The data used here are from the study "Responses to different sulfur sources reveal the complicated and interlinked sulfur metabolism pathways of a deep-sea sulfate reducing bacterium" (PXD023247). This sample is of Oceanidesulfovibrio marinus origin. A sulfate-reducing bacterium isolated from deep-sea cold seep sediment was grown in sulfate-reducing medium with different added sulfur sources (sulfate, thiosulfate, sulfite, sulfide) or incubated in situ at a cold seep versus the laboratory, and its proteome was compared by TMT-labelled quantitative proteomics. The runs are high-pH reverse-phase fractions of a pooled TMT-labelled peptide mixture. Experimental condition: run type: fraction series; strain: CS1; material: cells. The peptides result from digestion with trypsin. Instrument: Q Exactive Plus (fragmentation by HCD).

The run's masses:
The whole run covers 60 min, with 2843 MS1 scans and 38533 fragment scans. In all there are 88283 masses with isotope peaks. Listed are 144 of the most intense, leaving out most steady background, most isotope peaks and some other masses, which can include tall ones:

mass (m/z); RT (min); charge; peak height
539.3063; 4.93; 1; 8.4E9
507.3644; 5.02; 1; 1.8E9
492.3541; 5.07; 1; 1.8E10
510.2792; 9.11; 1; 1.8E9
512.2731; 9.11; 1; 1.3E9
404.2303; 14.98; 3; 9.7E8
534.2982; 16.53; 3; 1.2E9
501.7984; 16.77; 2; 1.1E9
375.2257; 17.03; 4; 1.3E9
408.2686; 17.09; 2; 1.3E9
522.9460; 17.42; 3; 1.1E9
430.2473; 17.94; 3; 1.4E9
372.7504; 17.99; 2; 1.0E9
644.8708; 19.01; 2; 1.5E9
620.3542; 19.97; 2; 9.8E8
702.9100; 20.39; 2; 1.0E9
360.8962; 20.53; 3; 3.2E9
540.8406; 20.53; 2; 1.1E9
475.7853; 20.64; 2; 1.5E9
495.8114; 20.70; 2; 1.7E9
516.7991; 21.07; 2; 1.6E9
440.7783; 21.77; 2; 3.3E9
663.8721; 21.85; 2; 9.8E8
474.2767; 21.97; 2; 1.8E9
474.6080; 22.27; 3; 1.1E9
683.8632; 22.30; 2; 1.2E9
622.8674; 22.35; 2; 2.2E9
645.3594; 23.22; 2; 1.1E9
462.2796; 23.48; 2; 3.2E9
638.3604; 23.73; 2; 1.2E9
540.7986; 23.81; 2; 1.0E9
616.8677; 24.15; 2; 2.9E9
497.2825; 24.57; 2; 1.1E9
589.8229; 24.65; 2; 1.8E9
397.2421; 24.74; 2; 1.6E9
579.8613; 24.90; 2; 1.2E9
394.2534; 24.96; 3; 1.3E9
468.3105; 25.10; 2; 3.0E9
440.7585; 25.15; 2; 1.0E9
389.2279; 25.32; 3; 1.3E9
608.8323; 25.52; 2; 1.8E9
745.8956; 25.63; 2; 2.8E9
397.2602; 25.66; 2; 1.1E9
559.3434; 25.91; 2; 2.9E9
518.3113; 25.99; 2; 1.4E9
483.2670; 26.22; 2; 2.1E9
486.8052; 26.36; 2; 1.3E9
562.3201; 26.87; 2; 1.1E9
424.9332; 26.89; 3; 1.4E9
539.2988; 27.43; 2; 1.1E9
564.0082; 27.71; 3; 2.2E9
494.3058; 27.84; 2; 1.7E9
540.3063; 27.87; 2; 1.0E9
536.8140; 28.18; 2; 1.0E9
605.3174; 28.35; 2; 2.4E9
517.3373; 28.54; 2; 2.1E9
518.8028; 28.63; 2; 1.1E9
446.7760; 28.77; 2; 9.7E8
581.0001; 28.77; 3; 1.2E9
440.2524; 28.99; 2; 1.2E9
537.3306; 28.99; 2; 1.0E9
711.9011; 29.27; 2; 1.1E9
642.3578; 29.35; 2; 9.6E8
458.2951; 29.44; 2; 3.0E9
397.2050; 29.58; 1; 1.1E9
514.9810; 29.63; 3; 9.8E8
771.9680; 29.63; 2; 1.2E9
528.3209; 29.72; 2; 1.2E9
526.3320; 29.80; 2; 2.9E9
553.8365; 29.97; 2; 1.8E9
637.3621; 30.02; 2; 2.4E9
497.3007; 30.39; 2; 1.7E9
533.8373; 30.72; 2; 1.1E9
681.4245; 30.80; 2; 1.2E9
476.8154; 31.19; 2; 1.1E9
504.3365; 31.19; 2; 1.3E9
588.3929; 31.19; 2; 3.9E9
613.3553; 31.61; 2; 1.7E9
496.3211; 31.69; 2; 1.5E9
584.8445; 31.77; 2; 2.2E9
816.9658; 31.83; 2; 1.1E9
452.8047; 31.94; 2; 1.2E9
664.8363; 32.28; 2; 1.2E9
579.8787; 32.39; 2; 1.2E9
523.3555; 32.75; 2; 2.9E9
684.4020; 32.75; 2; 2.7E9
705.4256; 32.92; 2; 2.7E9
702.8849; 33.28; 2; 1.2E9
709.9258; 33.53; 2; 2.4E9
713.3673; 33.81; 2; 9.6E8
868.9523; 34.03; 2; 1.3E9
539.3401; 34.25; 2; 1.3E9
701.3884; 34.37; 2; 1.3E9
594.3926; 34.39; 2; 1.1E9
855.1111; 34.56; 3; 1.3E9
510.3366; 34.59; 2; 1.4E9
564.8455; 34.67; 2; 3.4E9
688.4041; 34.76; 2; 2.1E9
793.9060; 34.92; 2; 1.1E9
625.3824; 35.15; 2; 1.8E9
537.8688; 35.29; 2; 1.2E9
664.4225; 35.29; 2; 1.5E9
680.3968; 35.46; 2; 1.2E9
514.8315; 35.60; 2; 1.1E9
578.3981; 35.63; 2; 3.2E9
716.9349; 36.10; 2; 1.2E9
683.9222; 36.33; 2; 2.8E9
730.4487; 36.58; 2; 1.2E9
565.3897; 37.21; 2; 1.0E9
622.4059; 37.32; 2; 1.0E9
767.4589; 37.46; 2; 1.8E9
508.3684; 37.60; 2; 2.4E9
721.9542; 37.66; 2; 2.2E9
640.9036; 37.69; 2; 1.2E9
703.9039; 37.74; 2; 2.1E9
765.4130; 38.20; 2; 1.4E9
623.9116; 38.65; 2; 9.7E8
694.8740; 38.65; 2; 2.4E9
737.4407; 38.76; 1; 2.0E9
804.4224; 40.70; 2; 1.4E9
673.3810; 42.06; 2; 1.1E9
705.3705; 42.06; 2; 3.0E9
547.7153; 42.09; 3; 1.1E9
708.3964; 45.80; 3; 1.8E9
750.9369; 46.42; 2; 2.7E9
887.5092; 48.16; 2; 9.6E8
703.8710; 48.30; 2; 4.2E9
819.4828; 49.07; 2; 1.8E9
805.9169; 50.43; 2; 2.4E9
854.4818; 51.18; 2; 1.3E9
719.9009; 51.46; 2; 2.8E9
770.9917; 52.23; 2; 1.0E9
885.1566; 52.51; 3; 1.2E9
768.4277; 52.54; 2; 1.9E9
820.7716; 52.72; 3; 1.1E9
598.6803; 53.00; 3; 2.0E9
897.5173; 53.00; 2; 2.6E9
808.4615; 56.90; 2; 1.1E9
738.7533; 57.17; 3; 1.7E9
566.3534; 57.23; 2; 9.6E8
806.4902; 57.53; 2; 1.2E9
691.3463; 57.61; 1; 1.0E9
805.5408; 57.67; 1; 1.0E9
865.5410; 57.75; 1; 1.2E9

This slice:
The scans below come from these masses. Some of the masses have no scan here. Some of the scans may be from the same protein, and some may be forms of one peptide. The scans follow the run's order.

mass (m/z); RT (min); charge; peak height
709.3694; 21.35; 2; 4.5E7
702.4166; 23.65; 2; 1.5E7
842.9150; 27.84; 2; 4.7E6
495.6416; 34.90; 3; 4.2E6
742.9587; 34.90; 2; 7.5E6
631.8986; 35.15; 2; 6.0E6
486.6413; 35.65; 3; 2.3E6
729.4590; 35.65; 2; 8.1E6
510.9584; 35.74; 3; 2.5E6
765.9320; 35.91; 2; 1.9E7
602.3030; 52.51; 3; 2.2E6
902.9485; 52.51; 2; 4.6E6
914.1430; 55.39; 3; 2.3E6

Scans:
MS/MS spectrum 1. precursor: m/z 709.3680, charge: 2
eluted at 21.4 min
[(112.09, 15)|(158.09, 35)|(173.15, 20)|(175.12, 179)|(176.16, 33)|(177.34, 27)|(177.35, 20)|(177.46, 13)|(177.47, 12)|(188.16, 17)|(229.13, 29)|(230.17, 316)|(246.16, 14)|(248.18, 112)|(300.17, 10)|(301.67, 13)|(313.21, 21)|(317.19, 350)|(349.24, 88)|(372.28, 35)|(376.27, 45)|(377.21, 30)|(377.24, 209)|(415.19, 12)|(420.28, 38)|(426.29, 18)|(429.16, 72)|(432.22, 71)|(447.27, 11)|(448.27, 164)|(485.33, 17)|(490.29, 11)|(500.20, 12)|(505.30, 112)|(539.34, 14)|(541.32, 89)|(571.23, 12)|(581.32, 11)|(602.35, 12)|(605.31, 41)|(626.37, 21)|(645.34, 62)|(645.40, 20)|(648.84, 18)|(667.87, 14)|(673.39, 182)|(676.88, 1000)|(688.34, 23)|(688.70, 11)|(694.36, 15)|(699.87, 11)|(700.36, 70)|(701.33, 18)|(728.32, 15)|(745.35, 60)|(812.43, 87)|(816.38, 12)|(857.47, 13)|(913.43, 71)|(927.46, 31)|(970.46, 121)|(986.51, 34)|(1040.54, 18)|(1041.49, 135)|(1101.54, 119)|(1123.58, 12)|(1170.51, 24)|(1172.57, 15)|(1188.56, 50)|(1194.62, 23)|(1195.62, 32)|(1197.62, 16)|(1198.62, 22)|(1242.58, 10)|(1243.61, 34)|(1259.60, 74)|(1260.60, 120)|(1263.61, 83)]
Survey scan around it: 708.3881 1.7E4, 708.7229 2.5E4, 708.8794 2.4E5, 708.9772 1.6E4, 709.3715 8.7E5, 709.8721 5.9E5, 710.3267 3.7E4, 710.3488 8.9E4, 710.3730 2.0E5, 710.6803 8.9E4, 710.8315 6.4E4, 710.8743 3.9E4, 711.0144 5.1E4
First choice: (tmt)-FAGPAPSEDAAR
Est. probability: 0.99
Fragment matches: 175.12: y1, 246.16: y2, 317.19: y3, 432.22: y4, 745.35: y7, 816.38: y8, 913.43: y9, 970.46: y10, 1041.49: y11, 377.24: b1, 448.27: b2, 505.30: b3, 602.35: b4, 673.39: b5, 857.47: b7, 986.51: b8, 1101.54: b9, 1172.57: b10, 1243.61: b11, 158.09: y1-NH3, 229.13: y2-NH3, 300.17: y3-NH3, 415.19: y4-NH3, 728.32: y7-NH3, 349.24: a1, 420.28: a2, 700.36: precursor-H2O^2, 429.16: int(PSED), 500.20: int(PSEDA), 571.23: int(PSEDAA), 112.09: imm. R-NH3, 230.17: cleaved tag

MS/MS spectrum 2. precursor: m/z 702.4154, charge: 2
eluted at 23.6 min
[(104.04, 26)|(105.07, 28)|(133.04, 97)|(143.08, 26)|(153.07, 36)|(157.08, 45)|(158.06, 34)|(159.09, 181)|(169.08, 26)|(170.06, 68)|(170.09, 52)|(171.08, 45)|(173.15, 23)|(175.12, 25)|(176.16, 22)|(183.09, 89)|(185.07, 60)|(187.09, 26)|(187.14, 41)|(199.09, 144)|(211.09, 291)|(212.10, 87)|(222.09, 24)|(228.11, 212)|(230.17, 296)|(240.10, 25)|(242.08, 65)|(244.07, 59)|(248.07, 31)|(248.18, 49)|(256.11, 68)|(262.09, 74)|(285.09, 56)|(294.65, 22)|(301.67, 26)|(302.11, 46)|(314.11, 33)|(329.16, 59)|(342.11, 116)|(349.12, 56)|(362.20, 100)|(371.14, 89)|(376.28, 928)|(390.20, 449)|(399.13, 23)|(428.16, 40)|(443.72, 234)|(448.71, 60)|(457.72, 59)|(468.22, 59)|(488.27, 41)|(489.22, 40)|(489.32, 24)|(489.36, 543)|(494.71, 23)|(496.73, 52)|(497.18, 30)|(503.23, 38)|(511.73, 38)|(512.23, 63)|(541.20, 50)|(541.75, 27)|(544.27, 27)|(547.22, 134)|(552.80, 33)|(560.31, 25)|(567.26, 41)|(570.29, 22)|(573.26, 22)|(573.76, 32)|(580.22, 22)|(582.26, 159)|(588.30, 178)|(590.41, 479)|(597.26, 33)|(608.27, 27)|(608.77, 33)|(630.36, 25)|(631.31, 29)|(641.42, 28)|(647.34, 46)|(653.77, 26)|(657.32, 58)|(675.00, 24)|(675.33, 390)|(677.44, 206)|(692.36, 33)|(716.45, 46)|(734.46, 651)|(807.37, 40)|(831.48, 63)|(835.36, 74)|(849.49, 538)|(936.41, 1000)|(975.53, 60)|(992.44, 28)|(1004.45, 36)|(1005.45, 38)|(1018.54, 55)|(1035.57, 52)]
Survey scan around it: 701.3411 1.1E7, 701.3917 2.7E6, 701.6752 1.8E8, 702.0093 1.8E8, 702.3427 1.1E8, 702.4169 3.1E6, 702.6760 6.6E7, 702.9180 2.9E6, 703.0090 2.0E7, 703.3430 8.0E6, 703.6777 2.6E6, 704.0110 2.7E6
First choice: unidentified

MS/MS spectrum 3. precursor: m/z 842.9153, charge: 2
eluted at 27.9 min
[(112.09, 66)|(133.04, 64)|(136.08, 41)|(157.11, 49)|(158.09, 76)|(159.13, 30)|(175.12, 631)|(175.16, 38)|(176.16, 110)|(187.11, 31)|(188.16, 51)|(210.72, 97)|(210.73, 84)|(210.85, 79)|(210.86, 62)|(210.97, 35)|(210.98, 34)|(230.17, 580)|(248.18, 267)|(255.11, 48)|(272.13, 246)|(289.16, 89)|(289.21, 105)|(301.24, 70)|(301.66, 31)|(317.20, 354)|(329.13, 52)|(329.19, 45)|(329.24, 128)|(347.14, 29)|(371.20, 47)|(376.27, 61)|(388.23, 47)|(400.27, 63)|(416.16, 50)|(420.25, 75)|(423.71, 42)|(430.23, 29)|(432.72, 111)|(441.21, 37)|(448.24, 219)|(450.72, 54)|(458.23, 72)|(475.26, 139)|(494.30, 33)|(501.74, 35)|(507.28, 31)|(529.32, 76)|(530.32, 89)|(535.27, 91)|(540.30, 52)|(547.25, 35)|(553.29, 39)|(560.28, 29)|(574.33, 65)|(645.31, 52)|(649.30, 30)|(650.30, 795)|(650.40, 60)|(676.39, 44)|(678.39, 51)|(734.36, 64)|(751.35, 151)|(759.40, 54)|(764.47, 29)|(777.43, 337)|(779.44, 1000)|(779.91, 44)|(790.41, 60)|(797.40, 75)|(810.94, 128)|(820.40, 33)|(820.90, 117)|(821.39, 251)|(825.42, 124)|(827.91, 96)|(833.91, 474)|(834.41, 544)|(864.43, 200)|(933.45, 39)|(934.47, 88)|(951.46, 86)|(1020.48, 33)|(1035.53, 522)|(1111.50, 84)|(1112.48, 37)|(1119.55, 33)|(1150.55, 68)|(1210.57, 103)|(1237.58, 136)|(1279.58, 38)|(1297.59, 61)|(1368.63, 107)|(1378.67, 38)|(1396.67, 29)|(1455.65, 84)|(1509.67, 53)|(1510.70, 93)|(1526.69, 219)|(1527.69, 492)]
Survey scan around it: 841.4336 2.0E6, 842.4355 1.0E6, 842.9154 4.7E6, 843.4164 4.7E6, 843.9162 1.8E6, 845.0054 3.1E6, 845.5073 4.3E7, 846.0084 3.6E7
First choice: (tmt)-SMSDTLSC(cam)VSVNR
Est. probability: 0.99
Fragment matches: 175.12: y1, 289.16: y2, 388.23: y3, 475.26: y4, 574.33: y5, 734.36: y6, 821.39: y7, 934.47: y8, 1035.53: y9, 1150.55: y10, 1237.58: y11, 1368.63: y12, 317.20: b1, 448.24: b2, 535.27: b3, 650.30: b4, 751.35: b5, 864.43: b6, 951.46: b7, 1111.50: b8, 1210.57: b9, 1297.59: b10, 1396.67: b11, 1510.70: b12, 157.11: y1-H2O, 158.09: y1-NH3, 272.13: y2-NH3, 371.20: y3-NH3, 458.23: y4-NH3, 430.23: b2-H2O, 933.45: b7-H2O, 1279.58: b10-H2O, 1378.67: b11-H2O, 289.21: a1, 420.25: a2, 507.28: a3, 833.91: precursor-H2O^2, 834.41: precursor-NH3^2, 187.11: int(VS), 329.13: int(SC(cam)V-H2O), 347.14: int(SC(cam)V), 112.09: imm. R-NH3, 133.04: imm. C(cam), 230.17: cleaved tag

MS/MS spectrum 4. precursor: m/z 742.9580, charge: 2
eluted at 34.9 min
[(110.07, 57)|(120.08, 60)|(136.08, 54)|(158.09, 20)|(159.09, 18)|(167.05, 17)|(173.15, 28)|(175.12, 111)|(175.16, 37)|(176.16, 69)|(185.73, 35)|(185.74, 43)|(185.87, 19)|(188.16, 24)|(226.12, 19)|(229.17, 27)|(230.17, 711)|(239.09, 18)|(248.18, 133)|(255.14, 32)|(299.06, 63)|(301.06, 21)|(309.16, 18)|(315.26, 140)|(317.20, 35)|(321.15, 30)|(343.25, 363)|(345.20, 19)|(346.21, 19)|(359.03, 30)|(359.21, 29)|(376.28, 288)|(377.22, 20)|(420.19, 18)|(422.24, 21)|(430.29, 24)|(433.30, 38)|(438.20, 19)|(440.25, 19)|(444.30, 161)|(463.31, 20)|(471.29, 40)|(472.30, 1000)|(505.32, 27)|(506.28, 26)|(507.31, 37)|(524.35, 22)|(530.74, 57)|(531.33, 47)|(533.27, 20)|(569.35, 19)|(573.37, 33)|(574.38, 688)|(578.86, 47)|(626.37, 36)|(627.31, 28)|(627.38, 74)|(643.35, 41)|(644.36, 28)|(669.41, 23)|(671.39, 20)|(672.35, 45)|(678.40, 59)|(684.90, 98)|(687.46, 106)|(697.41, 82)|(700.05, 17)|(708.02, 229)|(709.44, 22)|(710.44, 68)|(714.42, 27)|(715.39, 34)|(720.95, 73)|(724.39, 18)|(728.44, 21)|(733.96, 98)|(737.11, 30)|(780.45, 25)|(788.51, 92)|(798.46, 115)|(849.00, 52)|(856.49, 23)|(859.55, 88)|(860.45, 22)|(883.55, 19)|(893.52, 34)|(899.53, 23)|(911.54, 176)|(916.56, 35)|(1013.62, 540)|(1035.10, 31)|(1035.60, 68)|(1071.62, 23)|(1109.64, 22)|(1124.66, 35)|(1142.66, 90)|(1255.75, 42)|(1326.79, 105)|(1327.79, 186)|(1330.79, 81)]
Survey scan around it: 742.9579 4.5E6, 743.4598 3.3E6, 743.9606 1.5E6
First choice: (tmt)-LEPGATLPTK(tmt)
Est. probability: 0.99
Fragment matches: 376.28: y1, 574.38: y3, 687.46: y4, 788.51: y5, 859.55: y6, 916.56: y7, 1013.62: y8, 507.31: y8^2, 1142.66: y9, 343.25: b1, 472.30: b2, 569.35: b3, 626.37: b4, 697.41: b5, 798.46: b6, 911.54: b7, 1109.64: b9, 1124.66: y9-H2O, 780.45: b6-H2O, 893.52: b7-H2O, 315.26: a1, 444.30: a2, 669.41: a5, 883.55: a7, 733.96: precursor-H2O^2, 226.12: int(PGA), 440.25: int(PGATL), 230.17: cleaved tag

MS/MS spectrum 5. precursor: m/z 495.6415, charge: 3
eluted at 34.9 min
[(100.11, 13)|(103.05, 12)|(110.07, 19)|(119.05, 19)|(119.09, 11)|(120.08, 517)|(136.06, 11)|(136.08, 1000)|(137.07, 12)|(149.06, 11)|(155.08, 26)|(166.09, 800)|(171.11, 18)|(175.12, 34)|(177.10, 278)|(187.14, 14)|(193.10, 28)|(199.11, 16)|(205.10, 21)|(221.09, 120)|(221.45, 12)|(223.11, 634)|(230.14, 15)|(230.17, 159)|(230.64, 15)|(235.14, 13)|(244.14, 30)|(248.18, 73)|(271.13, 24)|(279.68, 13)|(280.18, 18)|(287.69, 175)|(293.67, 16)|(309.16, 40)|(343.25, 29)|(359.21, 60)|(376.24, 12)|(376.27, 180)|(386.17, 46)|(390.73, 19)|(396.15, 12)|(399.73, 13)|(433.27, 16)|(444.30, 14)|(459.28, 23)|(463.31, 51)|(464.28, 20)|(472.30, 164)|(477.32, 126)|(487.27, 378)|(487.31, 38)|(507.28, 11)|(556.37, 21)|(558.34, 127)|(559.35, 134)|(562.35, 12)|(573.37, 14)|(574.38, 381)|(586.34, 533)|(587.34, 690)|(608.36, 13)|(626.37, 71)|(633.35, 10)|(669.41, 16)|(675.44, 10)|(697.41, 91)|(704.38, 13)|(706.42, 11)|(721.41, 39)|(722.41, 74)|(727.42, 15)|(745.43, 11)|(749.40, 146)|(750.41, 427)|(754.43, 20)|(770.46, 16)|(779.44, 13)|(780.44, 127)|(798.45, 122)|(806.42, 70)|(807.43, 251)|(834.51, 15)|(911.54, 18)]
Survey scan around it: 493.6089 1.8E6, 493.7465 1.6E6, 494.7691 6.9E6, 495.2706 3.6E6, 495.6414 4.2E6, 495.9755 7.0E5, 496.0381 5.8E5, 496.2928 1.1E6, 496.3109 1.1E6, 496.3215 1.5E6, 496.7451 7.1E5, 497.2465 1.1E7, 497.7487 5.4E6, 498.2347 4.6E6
The same neutral mass as scan 4, at another charge and at about the same time. Recurring here: scan 4's b1, b2, b4, b5, b6, b7, y1 and y3.
First choice: (tmt)-LEPGATLPTK(tmt)
Est. probability: 0.99
Fragment matches: 376.27: y1, 477.32: y2, 574.38: y3, 287.69: y3^2, 343.25: b1, 472.30: b2, 626.37: b4, 697.41: b5, 798.45: b6, 911.54: b7, 556.37: y3-H2O, 608.36: b4-H2O, 780.44: b6-H2O, 444.30: a2, 669.41: a5, 770.46: a6, 230.17: cleaved tag

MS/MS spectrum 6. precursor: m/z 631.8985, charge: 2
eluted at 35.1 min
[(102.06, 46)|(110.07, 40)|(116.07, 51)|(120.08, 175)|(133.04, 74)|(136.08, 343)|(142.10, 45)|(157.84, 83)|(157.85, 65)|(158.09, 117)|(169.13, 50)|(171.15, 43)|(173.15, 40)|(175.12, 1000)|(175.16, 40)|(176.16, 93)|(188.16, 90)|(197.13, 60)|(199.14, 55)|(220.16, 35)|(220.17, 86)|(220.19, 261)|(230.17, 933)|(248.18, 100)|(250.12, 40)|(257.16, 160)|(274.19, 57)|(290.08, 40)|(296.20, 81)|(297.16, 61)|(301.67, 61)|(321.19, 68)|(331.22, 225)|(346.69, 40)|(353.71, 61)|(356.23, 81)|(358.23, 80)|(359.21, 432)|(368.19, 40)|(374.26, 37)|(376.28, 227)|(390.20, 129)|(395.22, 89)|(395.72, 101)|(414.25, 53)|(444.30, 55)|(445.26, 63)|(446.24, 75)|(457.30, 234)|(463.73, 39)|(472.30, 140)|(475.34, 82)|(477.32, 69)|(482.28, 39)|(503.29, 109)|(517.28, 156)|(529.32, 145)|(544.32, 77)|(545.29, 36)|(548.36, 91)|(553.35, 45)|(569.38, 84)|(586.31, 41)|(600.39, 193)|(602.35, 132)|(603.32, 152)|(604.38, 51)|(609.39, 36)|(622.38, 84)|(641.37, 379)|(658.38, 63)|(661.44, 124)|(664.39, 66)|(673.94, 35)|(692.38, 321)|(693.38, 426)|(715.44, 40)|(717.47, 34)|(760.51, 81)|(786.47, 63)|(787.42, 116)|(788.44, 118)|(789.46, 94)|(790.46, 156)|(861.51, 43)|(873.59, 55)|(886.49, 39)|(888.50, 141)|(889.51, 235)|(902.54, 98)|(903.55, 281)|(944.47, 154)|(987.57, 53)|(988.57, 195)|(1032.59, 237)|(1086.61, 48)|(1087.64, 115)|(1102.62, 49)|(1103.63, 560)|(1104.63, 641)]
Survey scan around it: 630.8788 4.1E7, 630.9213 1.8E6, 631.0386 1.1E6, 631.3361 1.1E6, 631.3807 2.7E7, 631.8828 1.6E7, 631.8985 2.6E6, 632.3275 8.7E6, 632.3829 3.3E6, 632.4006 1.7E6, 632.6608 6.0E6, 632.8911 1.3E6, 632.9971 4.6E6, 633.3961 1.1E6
First choice: (tmt)-C(cam)LVLATK(tmt)
Est. probability: 0.90
Fragment matches: 376.28: y1, 477.32: y2, 548.36: y3, 661.44: y4, 760.51: y5, 873.59: y6, 390.20: b1, 503.29: b2, 602.35: b3, 715.44: b4, 786.47: b5, 133.04: imm. C(cam), 230.17: cleaved tag
Looks chimeric with: (tmt)-QVPTC(cam)EYFPAQAVR [z=3] - 175.12: y1, 274.19: y2, 457.30: b2, 544.32: y5, 641.37: y6, 788.44: y7, 944.47: b6

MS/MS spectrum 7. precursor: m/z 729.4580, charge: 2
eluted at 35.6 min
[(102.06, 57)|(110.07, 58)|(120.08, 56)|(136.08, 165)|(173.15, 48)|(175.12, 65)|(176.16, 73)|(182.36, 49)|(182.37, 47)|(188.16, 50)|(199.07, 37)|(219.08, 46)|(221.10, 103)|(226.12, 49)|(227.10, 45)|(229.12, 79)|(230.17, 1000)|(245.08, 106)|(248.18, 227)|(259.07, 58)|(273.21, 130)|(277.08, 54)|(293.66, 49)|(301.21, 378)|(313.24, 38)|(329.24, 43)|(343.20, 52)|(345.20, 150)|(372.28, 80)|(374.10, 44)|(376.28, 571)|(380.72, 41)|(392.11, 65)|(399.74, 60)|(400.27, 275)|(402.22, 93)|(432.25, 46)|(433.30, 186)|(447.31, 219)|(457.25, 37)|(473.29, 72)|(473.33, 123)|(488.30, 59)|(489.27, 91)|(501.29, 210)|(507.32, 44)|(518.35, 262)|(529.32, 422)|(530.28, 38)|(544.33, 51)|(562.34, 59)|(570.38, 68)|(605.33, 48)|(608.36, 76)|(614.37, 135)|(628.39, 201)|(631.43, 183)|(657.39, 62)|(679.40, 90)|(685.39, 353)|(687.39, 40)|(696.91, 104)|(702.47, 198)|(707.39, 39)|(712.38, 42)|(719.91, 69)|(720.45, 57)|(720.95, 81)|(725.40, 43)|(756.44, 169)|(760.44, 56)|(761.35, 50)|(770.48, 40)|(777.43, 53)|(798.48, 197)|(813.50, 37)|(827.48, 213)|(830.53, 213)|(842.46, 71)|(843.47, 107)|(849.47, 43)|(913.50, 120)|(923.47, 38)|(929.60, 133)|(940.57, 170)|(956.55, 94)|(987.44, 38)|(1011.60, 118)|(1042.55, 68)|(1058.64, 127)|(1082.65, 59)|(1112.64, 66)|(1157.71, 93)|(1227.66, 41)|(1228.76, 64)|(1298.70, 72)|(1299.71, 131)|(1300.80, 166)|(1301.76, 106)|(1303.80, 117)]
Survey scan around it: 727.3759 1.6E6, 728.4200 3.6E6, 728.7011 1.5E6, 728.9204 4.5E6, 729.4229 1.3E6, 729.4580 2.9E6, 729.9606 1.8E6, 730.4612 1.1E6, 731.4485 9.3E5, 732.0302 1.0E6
First choice: (tmt)-AVEVQALAAK(tmt)
Est. probability: 0.99
Fragment matches: 376.28: y1, 447.31: y2, 518.35: y3, 631.43: y4, 702.47: y5, 830.53: y6, 929.60: y7, 1058.64: y8, 1157.71: y9, 301.21: b1, 400.27: b2, 529.32: b3, 628.39: b4, 756.44: b5, 827.48: b6, 940.57: b7, 1011.60: b8, 813.50: y6-NH3, 273.21: a1, 372.28: a2, 720.45: precursor-H2O^2, 720.95: precursor-NH3^2, 102.06: imm. E, 230.17: cleaved tag

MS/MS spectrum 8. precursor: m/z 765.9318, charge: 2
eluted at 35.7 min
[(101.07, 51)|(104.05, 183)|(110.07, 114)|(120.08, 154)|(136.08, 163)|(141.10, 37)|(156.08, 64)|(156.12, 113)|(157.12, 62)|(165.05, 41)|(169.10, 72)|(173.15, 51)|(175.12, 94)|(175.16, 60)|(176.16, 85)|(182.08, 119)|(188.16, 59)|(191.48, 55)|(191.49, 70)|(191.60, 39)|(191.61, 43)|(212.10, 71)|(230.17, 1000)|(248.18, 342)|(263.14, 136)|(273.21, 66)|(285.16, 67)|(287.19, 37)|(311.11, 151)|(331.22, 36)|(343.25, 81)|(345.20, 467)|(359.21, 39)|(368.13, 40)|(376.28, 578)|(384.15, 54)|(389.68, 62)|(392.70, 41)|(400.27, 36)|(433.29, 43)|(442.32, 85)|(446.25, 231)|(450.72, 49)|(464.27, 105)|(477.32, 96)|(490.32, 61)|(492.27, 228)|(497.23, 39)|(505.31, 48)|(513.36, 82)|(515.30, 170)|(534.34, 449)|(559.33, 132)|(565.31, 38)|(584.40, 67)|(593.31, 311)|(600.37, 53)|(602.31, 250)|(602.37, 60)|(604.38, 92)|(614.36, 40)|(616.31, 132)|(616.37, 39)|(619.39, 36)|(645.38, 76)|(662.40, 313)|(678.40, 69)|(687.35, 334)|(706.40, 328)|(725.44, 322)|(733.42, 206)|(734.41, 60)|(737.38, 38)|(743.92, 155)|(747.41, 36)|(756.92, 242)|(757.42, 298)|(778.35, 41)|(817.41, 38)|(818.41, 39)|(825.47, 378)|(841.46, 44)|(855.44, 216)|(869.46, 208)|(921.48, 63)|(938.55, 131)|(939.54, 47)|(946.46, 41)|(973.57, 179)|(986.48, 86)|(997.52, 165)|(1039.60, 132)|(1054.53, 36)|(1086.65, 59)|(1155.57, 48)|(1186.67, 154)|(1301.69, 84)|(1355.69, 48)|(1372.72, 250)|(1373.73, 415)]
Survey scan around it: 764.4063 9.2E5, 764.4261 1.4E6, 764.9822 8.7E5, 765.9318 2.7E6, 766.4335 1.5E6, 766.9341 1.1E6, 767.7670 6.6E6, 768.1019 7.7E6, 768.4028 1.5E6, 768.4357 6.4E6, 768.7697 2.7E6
First choice: (tmt)-DFTLYQGTK(tmt)
Est. probability: 0.99
Fragment matches: 376.28: y1, 477.32: y2, 534.34: y3, 662.40: y4, 825.47: y5, 938.55: y6, 1039.60: y7, 1186.67: y8, 345.20: b1, 492.27: b2, 593.31: b3, 706.40: b4, 869.46: b5, 997.52: b6, 1054.53: b7, 645.38: y4-NH3, 464.27: a2, 678.40: a4, 756.92: precursor-H2O^2, 757.42: precursor-NH3^2, 101.07: imm. Q, 120.08: imm. F, 136.08: imm. Y, 230.17: cleaved tag

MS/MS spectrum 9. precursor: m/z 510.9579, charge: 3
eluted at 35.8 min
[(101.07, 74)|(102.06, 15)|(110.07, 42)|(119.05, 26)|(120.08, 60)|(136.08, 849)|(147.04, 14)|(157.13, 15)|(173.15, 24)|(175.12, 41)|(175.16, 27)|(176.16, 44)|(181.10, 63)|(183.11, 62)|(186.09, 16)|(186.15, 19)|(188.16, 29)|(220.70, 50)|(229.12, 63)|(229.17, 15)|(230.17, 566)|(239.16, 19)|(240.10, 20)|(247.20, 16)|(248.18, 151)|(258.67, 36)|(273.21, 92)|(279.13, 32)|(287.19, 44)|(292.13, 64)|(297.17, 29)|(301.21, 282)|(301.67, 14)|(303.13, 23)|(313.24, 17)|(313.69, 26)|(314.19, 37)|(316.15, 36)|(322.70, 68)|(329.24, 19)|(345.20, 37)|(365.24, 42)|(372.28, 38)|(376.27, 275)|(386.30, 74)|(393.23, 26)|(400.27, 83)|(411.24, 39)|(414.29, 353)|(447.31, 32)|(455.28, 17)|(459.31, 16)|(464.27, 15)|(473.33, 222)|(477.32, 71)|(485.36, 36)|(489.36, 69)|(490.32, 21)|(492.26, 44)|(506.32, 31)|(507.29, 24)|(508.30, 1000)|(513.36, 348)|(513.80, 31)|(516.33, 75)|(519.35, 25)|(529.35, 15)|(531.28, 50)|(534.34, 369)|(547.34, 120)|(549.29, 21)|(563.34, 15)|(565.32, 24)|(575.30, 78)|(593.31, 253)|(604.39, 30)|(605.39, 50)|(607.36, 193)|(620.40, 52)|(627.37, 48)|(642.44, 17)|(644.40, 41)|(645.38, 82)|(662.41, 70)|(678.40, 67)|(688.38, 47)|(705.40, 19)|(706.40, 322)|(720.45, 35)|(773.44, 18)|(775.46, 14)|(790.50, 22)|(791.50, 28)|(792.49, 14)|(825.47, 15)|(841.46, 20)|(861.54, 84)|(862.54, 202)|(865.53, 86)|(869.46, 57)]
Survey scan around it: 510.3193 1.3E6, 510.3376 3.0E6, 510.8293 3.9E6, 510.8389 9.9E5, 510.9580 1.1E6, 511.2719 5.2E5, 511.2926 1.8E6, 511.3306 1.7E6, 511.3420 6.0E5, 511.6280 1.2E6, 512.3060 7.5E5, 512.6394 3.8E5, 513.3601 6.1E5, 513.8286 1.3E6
Same neutral mass as scan 8, at another charge and at about the same time. Shared peaks include that scan's b2, b3, b4, b5, y1, y2, y3 and y5.
First choice: (tmt)-DFTLYQGTK(tmt)
Est. probability: 0.99
Fragment matches: 376.27: y1, 477.32: y2, 239.16: y2^2, 534.34: y3, 825.47: y5, 345.20: b1, 492.26: b2, 593.31: b3, 706.40: b4, 869.46: b5, 459.31: y2-H2O, 516.33: y3-H2O, 258.67: y3-H2O^2, 644.40: y4-H2O, 645.38: y4-NH3, 322.70: y4-H2O^2, 575.30: b3-H2O, 688.38: b4-H2O, 464.27: a2, 565.32: a3, 678.40: a4, 841.46: a5, 101.07: imm. Q, 120.08: imm. F, 136.08: imm. Y, 230.17: cleaved tag

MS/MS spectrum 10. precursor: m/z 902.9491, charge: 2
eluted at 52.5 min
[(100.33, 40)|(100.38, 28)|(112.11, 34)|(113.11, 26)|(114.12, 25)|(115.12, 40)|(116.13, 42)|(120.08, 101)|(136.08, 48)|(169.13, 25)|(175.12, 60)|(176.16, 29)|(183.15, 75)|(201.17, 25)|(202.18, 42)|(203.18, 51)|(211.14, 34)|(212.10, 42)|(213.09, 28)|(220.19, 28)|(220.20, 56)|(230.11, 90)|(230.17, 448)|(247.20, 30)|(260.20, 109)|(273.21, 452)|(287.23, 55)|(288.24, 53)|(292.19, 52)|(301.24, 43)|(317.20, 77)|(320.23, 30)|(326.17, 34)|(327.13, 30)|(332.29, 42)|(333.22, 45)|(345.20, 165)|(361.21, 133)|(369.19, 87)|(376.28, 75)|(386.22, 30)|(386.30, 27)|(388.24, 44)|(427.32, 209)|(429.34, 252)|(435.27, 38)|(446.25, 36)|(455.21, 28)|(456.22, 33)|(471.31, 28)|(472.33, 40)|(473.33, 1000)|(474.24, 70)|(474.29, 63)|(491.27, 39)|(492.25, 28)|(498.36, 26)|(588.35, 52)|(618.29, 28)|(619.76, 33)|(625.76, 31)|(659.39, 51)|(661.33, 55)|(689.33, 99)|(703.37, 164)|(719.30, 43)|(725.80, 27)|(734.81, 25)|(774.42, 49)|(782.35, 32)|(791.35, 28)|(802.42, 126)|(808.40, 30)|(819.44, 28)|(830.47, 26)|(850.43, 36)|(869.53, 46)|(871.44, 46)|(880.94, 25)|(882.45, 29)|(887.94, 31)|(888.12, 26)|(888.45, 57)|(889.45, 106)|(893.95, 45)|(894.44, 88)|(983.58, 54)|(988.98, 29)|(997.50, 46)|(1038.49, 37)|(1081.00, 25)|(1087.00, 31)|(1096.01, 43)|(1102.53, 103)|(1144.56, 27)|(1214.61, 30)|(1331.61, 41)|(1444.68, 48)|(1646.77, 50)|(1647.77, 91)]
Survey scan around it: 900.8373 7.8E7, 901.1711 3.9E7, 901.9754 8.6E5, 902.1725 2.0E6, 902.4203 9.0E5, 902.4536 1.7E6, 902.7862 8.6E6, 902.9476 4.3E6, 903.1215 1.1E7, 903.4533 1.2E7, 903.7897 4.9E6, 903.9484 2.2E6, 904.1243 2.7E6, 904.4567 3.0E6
First choice: (tmt)-MLNDFFFSTSPNR
Est. probability: 0.99
Fragment matches: 175.12: y1, 386.22: y3, 808.40: y7, 1102.53: y9, 1331.61: y11, 1444.68: y12, 361.21: b1, 474.29: b2, 703.37: b4, 850.43: b5, 997.50: b6, 1144.56: b7, 369.19: y3-NH3, 456.22: y4-NH3, 333.22: a1, 893.95: precursor-H2O^2, 894.44: precursor-NH3^2, 120.08: imm. F, 230.17: cleaved tag

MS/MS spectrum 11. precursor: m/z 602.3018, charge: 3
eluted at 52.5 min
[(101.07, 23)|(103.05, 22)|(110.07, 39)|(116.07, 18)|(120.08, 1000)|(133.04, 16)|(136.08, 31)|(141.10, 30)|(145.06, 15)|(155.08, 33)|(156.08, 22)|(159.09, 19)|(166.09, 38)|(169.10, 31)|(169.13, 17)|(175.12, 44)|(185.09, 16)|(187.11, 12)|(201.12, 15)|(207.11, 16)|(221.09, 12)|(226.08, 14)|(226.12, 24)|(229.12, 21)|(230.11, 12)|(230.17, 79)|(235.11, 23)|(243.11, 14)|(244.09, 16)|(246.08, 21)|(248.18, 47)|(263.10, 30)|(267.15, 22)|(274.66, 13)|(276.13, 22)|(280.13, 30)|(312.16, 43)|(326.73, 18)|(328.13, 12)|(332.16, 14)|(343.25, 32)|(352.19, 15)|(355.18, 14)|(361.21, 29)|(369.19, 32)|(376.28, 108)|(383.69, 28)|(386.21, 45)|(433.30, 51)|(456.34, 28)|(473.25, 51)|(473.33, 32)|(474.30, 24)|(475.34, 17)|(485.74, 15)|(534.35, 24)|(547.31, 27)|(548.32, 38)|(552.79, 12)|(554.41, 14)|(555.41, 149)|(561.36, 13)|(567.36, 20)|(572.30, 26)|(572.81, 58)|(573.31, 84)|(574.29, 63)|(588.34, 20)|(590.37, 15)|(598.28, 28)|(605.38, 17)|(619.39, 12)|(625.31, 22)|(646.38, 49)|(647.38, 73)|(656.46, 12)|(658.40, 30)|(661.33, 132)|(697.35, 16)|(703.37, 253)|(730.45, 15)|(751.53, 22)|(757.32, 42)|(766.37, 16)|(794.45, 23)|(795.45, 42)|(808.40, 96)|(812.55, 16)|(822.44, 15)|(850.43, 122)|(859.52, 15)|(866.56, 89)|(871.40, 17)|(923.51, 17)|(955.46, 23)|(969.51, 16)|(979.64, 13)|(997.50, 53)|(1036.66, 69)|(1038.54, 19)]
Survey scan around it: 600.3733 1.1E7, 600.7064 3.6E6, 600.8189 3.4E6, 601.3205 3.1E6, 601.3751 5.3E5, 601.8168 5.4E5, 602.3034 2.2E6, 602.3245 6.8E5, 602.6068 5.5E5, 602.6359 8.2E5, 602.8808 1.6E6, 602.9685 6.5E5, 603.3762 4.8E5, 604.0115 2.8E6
Same neutral mass as scan 10, in a different charge state and at about the same time. Shared peaks include scan 10's b1, b2, b4, b5, b6, y1, y3 and y7.
First choice: (tmt)-MLNDFFFSTSPNR
Est. probability: 0.99
Fragment matches: 175.12: y1, 386.21: y3, 473.25: y4, 574.29: y5, 661.33: y6, 808.40: y7, 955.46: y8, 361.21: b1, 474.30: b2, 588.34: b3, 703.37: b4, 850.43: b5, 997.50: b6, 369.19: y3-NH3, 822.44: a5, 969.51: a6, 185.09: int(SP), 207.11: int(FS-CO), 235.11: int(FS), 263.10: int(DF), 120.08: imm. F, 230.17: cleaved tag

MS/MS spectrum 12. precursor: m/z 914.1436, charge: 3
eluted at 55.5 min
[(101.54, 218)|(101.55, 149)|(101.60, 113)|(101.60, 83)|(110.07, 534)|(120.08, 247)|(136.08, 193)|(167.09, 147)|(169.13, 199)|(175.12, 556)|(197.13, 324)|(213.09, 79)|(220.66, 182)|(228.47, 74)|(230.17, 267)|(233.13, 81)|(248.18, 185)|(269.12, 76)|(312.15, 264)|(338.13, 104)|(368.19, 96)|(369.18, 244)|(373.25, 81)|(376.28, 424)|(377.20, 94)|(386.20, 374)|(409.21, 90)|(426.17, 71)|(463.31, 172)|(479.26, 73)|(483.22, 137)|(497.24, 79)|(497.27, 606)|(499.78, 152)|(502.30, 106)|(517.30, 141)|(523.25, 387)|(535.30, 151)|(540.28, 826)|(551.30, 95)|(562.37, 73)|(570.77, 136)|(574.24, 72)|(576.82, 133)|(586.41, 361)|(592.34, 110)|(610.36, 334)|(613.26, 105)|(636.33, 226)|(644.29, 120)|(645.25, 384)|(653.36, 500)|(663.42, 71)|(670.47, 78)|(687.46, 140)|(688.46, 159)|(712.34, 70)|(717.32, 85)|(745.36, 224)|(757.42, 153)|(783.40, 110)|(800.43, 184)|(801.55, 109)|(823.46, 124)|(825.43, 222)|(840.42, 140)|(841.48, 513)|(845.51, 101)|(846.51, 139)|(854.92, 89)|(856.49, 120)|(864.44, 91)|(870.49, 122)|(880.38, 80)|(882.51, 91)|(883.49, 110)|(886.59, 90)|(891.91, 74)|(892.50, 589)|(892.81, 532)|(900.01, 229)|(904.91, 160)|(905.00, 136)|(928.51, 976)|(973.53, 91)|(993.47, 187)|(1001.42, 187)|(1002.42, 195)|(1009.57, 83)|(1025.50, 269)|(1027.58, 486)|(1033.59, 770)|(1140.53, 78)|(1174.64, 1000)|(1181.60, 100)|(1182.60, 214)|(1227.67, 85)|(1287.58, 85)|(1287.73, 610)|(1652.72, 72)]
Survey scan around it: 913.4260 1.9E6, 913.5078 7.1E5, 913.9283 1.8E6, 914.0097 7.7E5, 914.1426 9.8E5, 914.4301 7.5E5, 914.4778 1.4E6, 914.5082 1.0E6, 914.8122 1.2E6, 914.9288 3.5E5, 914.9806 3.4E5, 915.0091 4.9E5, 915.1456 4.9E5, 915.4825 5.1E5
First choice: (tmt)-ENEDYLFM(ox)LLGHPLC(cam)TVSK(tmt)
Est. probability: 0.99
Fragment matches: 376.28: y1, 463.31: y2, 562.37: y3, 663.42: y4, 823.46: y5, 1033.59: y7, 517.30: y7^2, 1227.67: y9, 717.32: b4, 880.38: b5, 993.47: b6, 1140.53: b7, 1287.58: b8, 576.82: y8-H2O^2, 1182.60: y18-H2O^2, 892.81: precursor-CH4SO^3, 110.07: imm. H, 120.08: imm. F, 136.08: imm. Y, 230.17: cleaved tag

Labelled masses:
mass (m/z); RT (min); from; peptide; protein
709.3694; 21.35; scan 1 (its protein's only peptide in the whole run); (tmt)-FAGPAPSEDAAR; histidine kinase (A0A6P1ZMP9) (rests on one peptide)
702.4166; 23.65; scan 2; unknown; -
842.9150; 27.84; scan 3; (tmt)-SMSDTLSC(cam)VSVNR; asparagine synthase (glutamine-hydrolyzing) (A0A6P1ZE60)
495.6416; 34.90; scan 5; (tmt)-LEPGATLPTK(tmt); MCE family protein (A0A6P1ZND8)
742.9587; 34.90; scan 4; (tmt)-LEPGATLPTK(tmt); MCE family protein (A0A6P1ZND8)
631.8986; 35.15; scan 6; (tmt)-C(cam)LVLATK(tmt); asparagine synthase (glutamine-hydrolyzing) (A0A6P1ZE60)
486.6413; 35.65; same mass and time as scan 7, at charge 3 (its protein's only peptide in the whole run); (tmt)-AVEVQALAAK(tmt); radA (rests on one peptide)
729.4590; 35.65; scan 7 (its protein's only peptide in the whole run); (tmt)-AVEVQALAAK(tmt); radA (rests on one peptide)
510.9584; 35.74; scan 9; (tmt)-DFTLYQGTK(tmt); MCE family protein (A0A6P1ZND8)
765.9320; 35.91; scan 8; (tmt)-DFTLYQGTK(tmt); MCE family protein (A0A6P1ZND8)
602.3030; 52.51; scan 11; (tmt)-MLNDFFFSTSPNR; asparagine synthase (glutamine-hydrolyzing) (A0A6P1ZE60)
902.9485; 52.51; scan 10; (tmt)-MLNDFFFSTSPNR; asparagine synthase (glutamine-hydrolyzing) (A0A6P1ZE60)
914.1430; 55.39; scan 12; (tmt)-ENEDYLFM(ox)LLGHPLC(cam)TVSK(tmt); asparagine synthase (glutamine-hydrolyzing) (A0A6P1ZE60)

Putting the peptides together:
- Scans 3, 6, 10, 11 and 12: 4 peptides of asparagine synthase (glutamine-hydrolyzing) (DQK91_14100, A0A6P1ZE60). These scans cover residues 9-21, 62-80, 432-444 and 509-515 of its 595 residues.
- Scans 4, 5, 8 and 9: 2 peptides of MCE family protein (DQK91_04095, A0A6P1ZND8). These scans cover residues 92-100 and 126-135 of its 306 residues.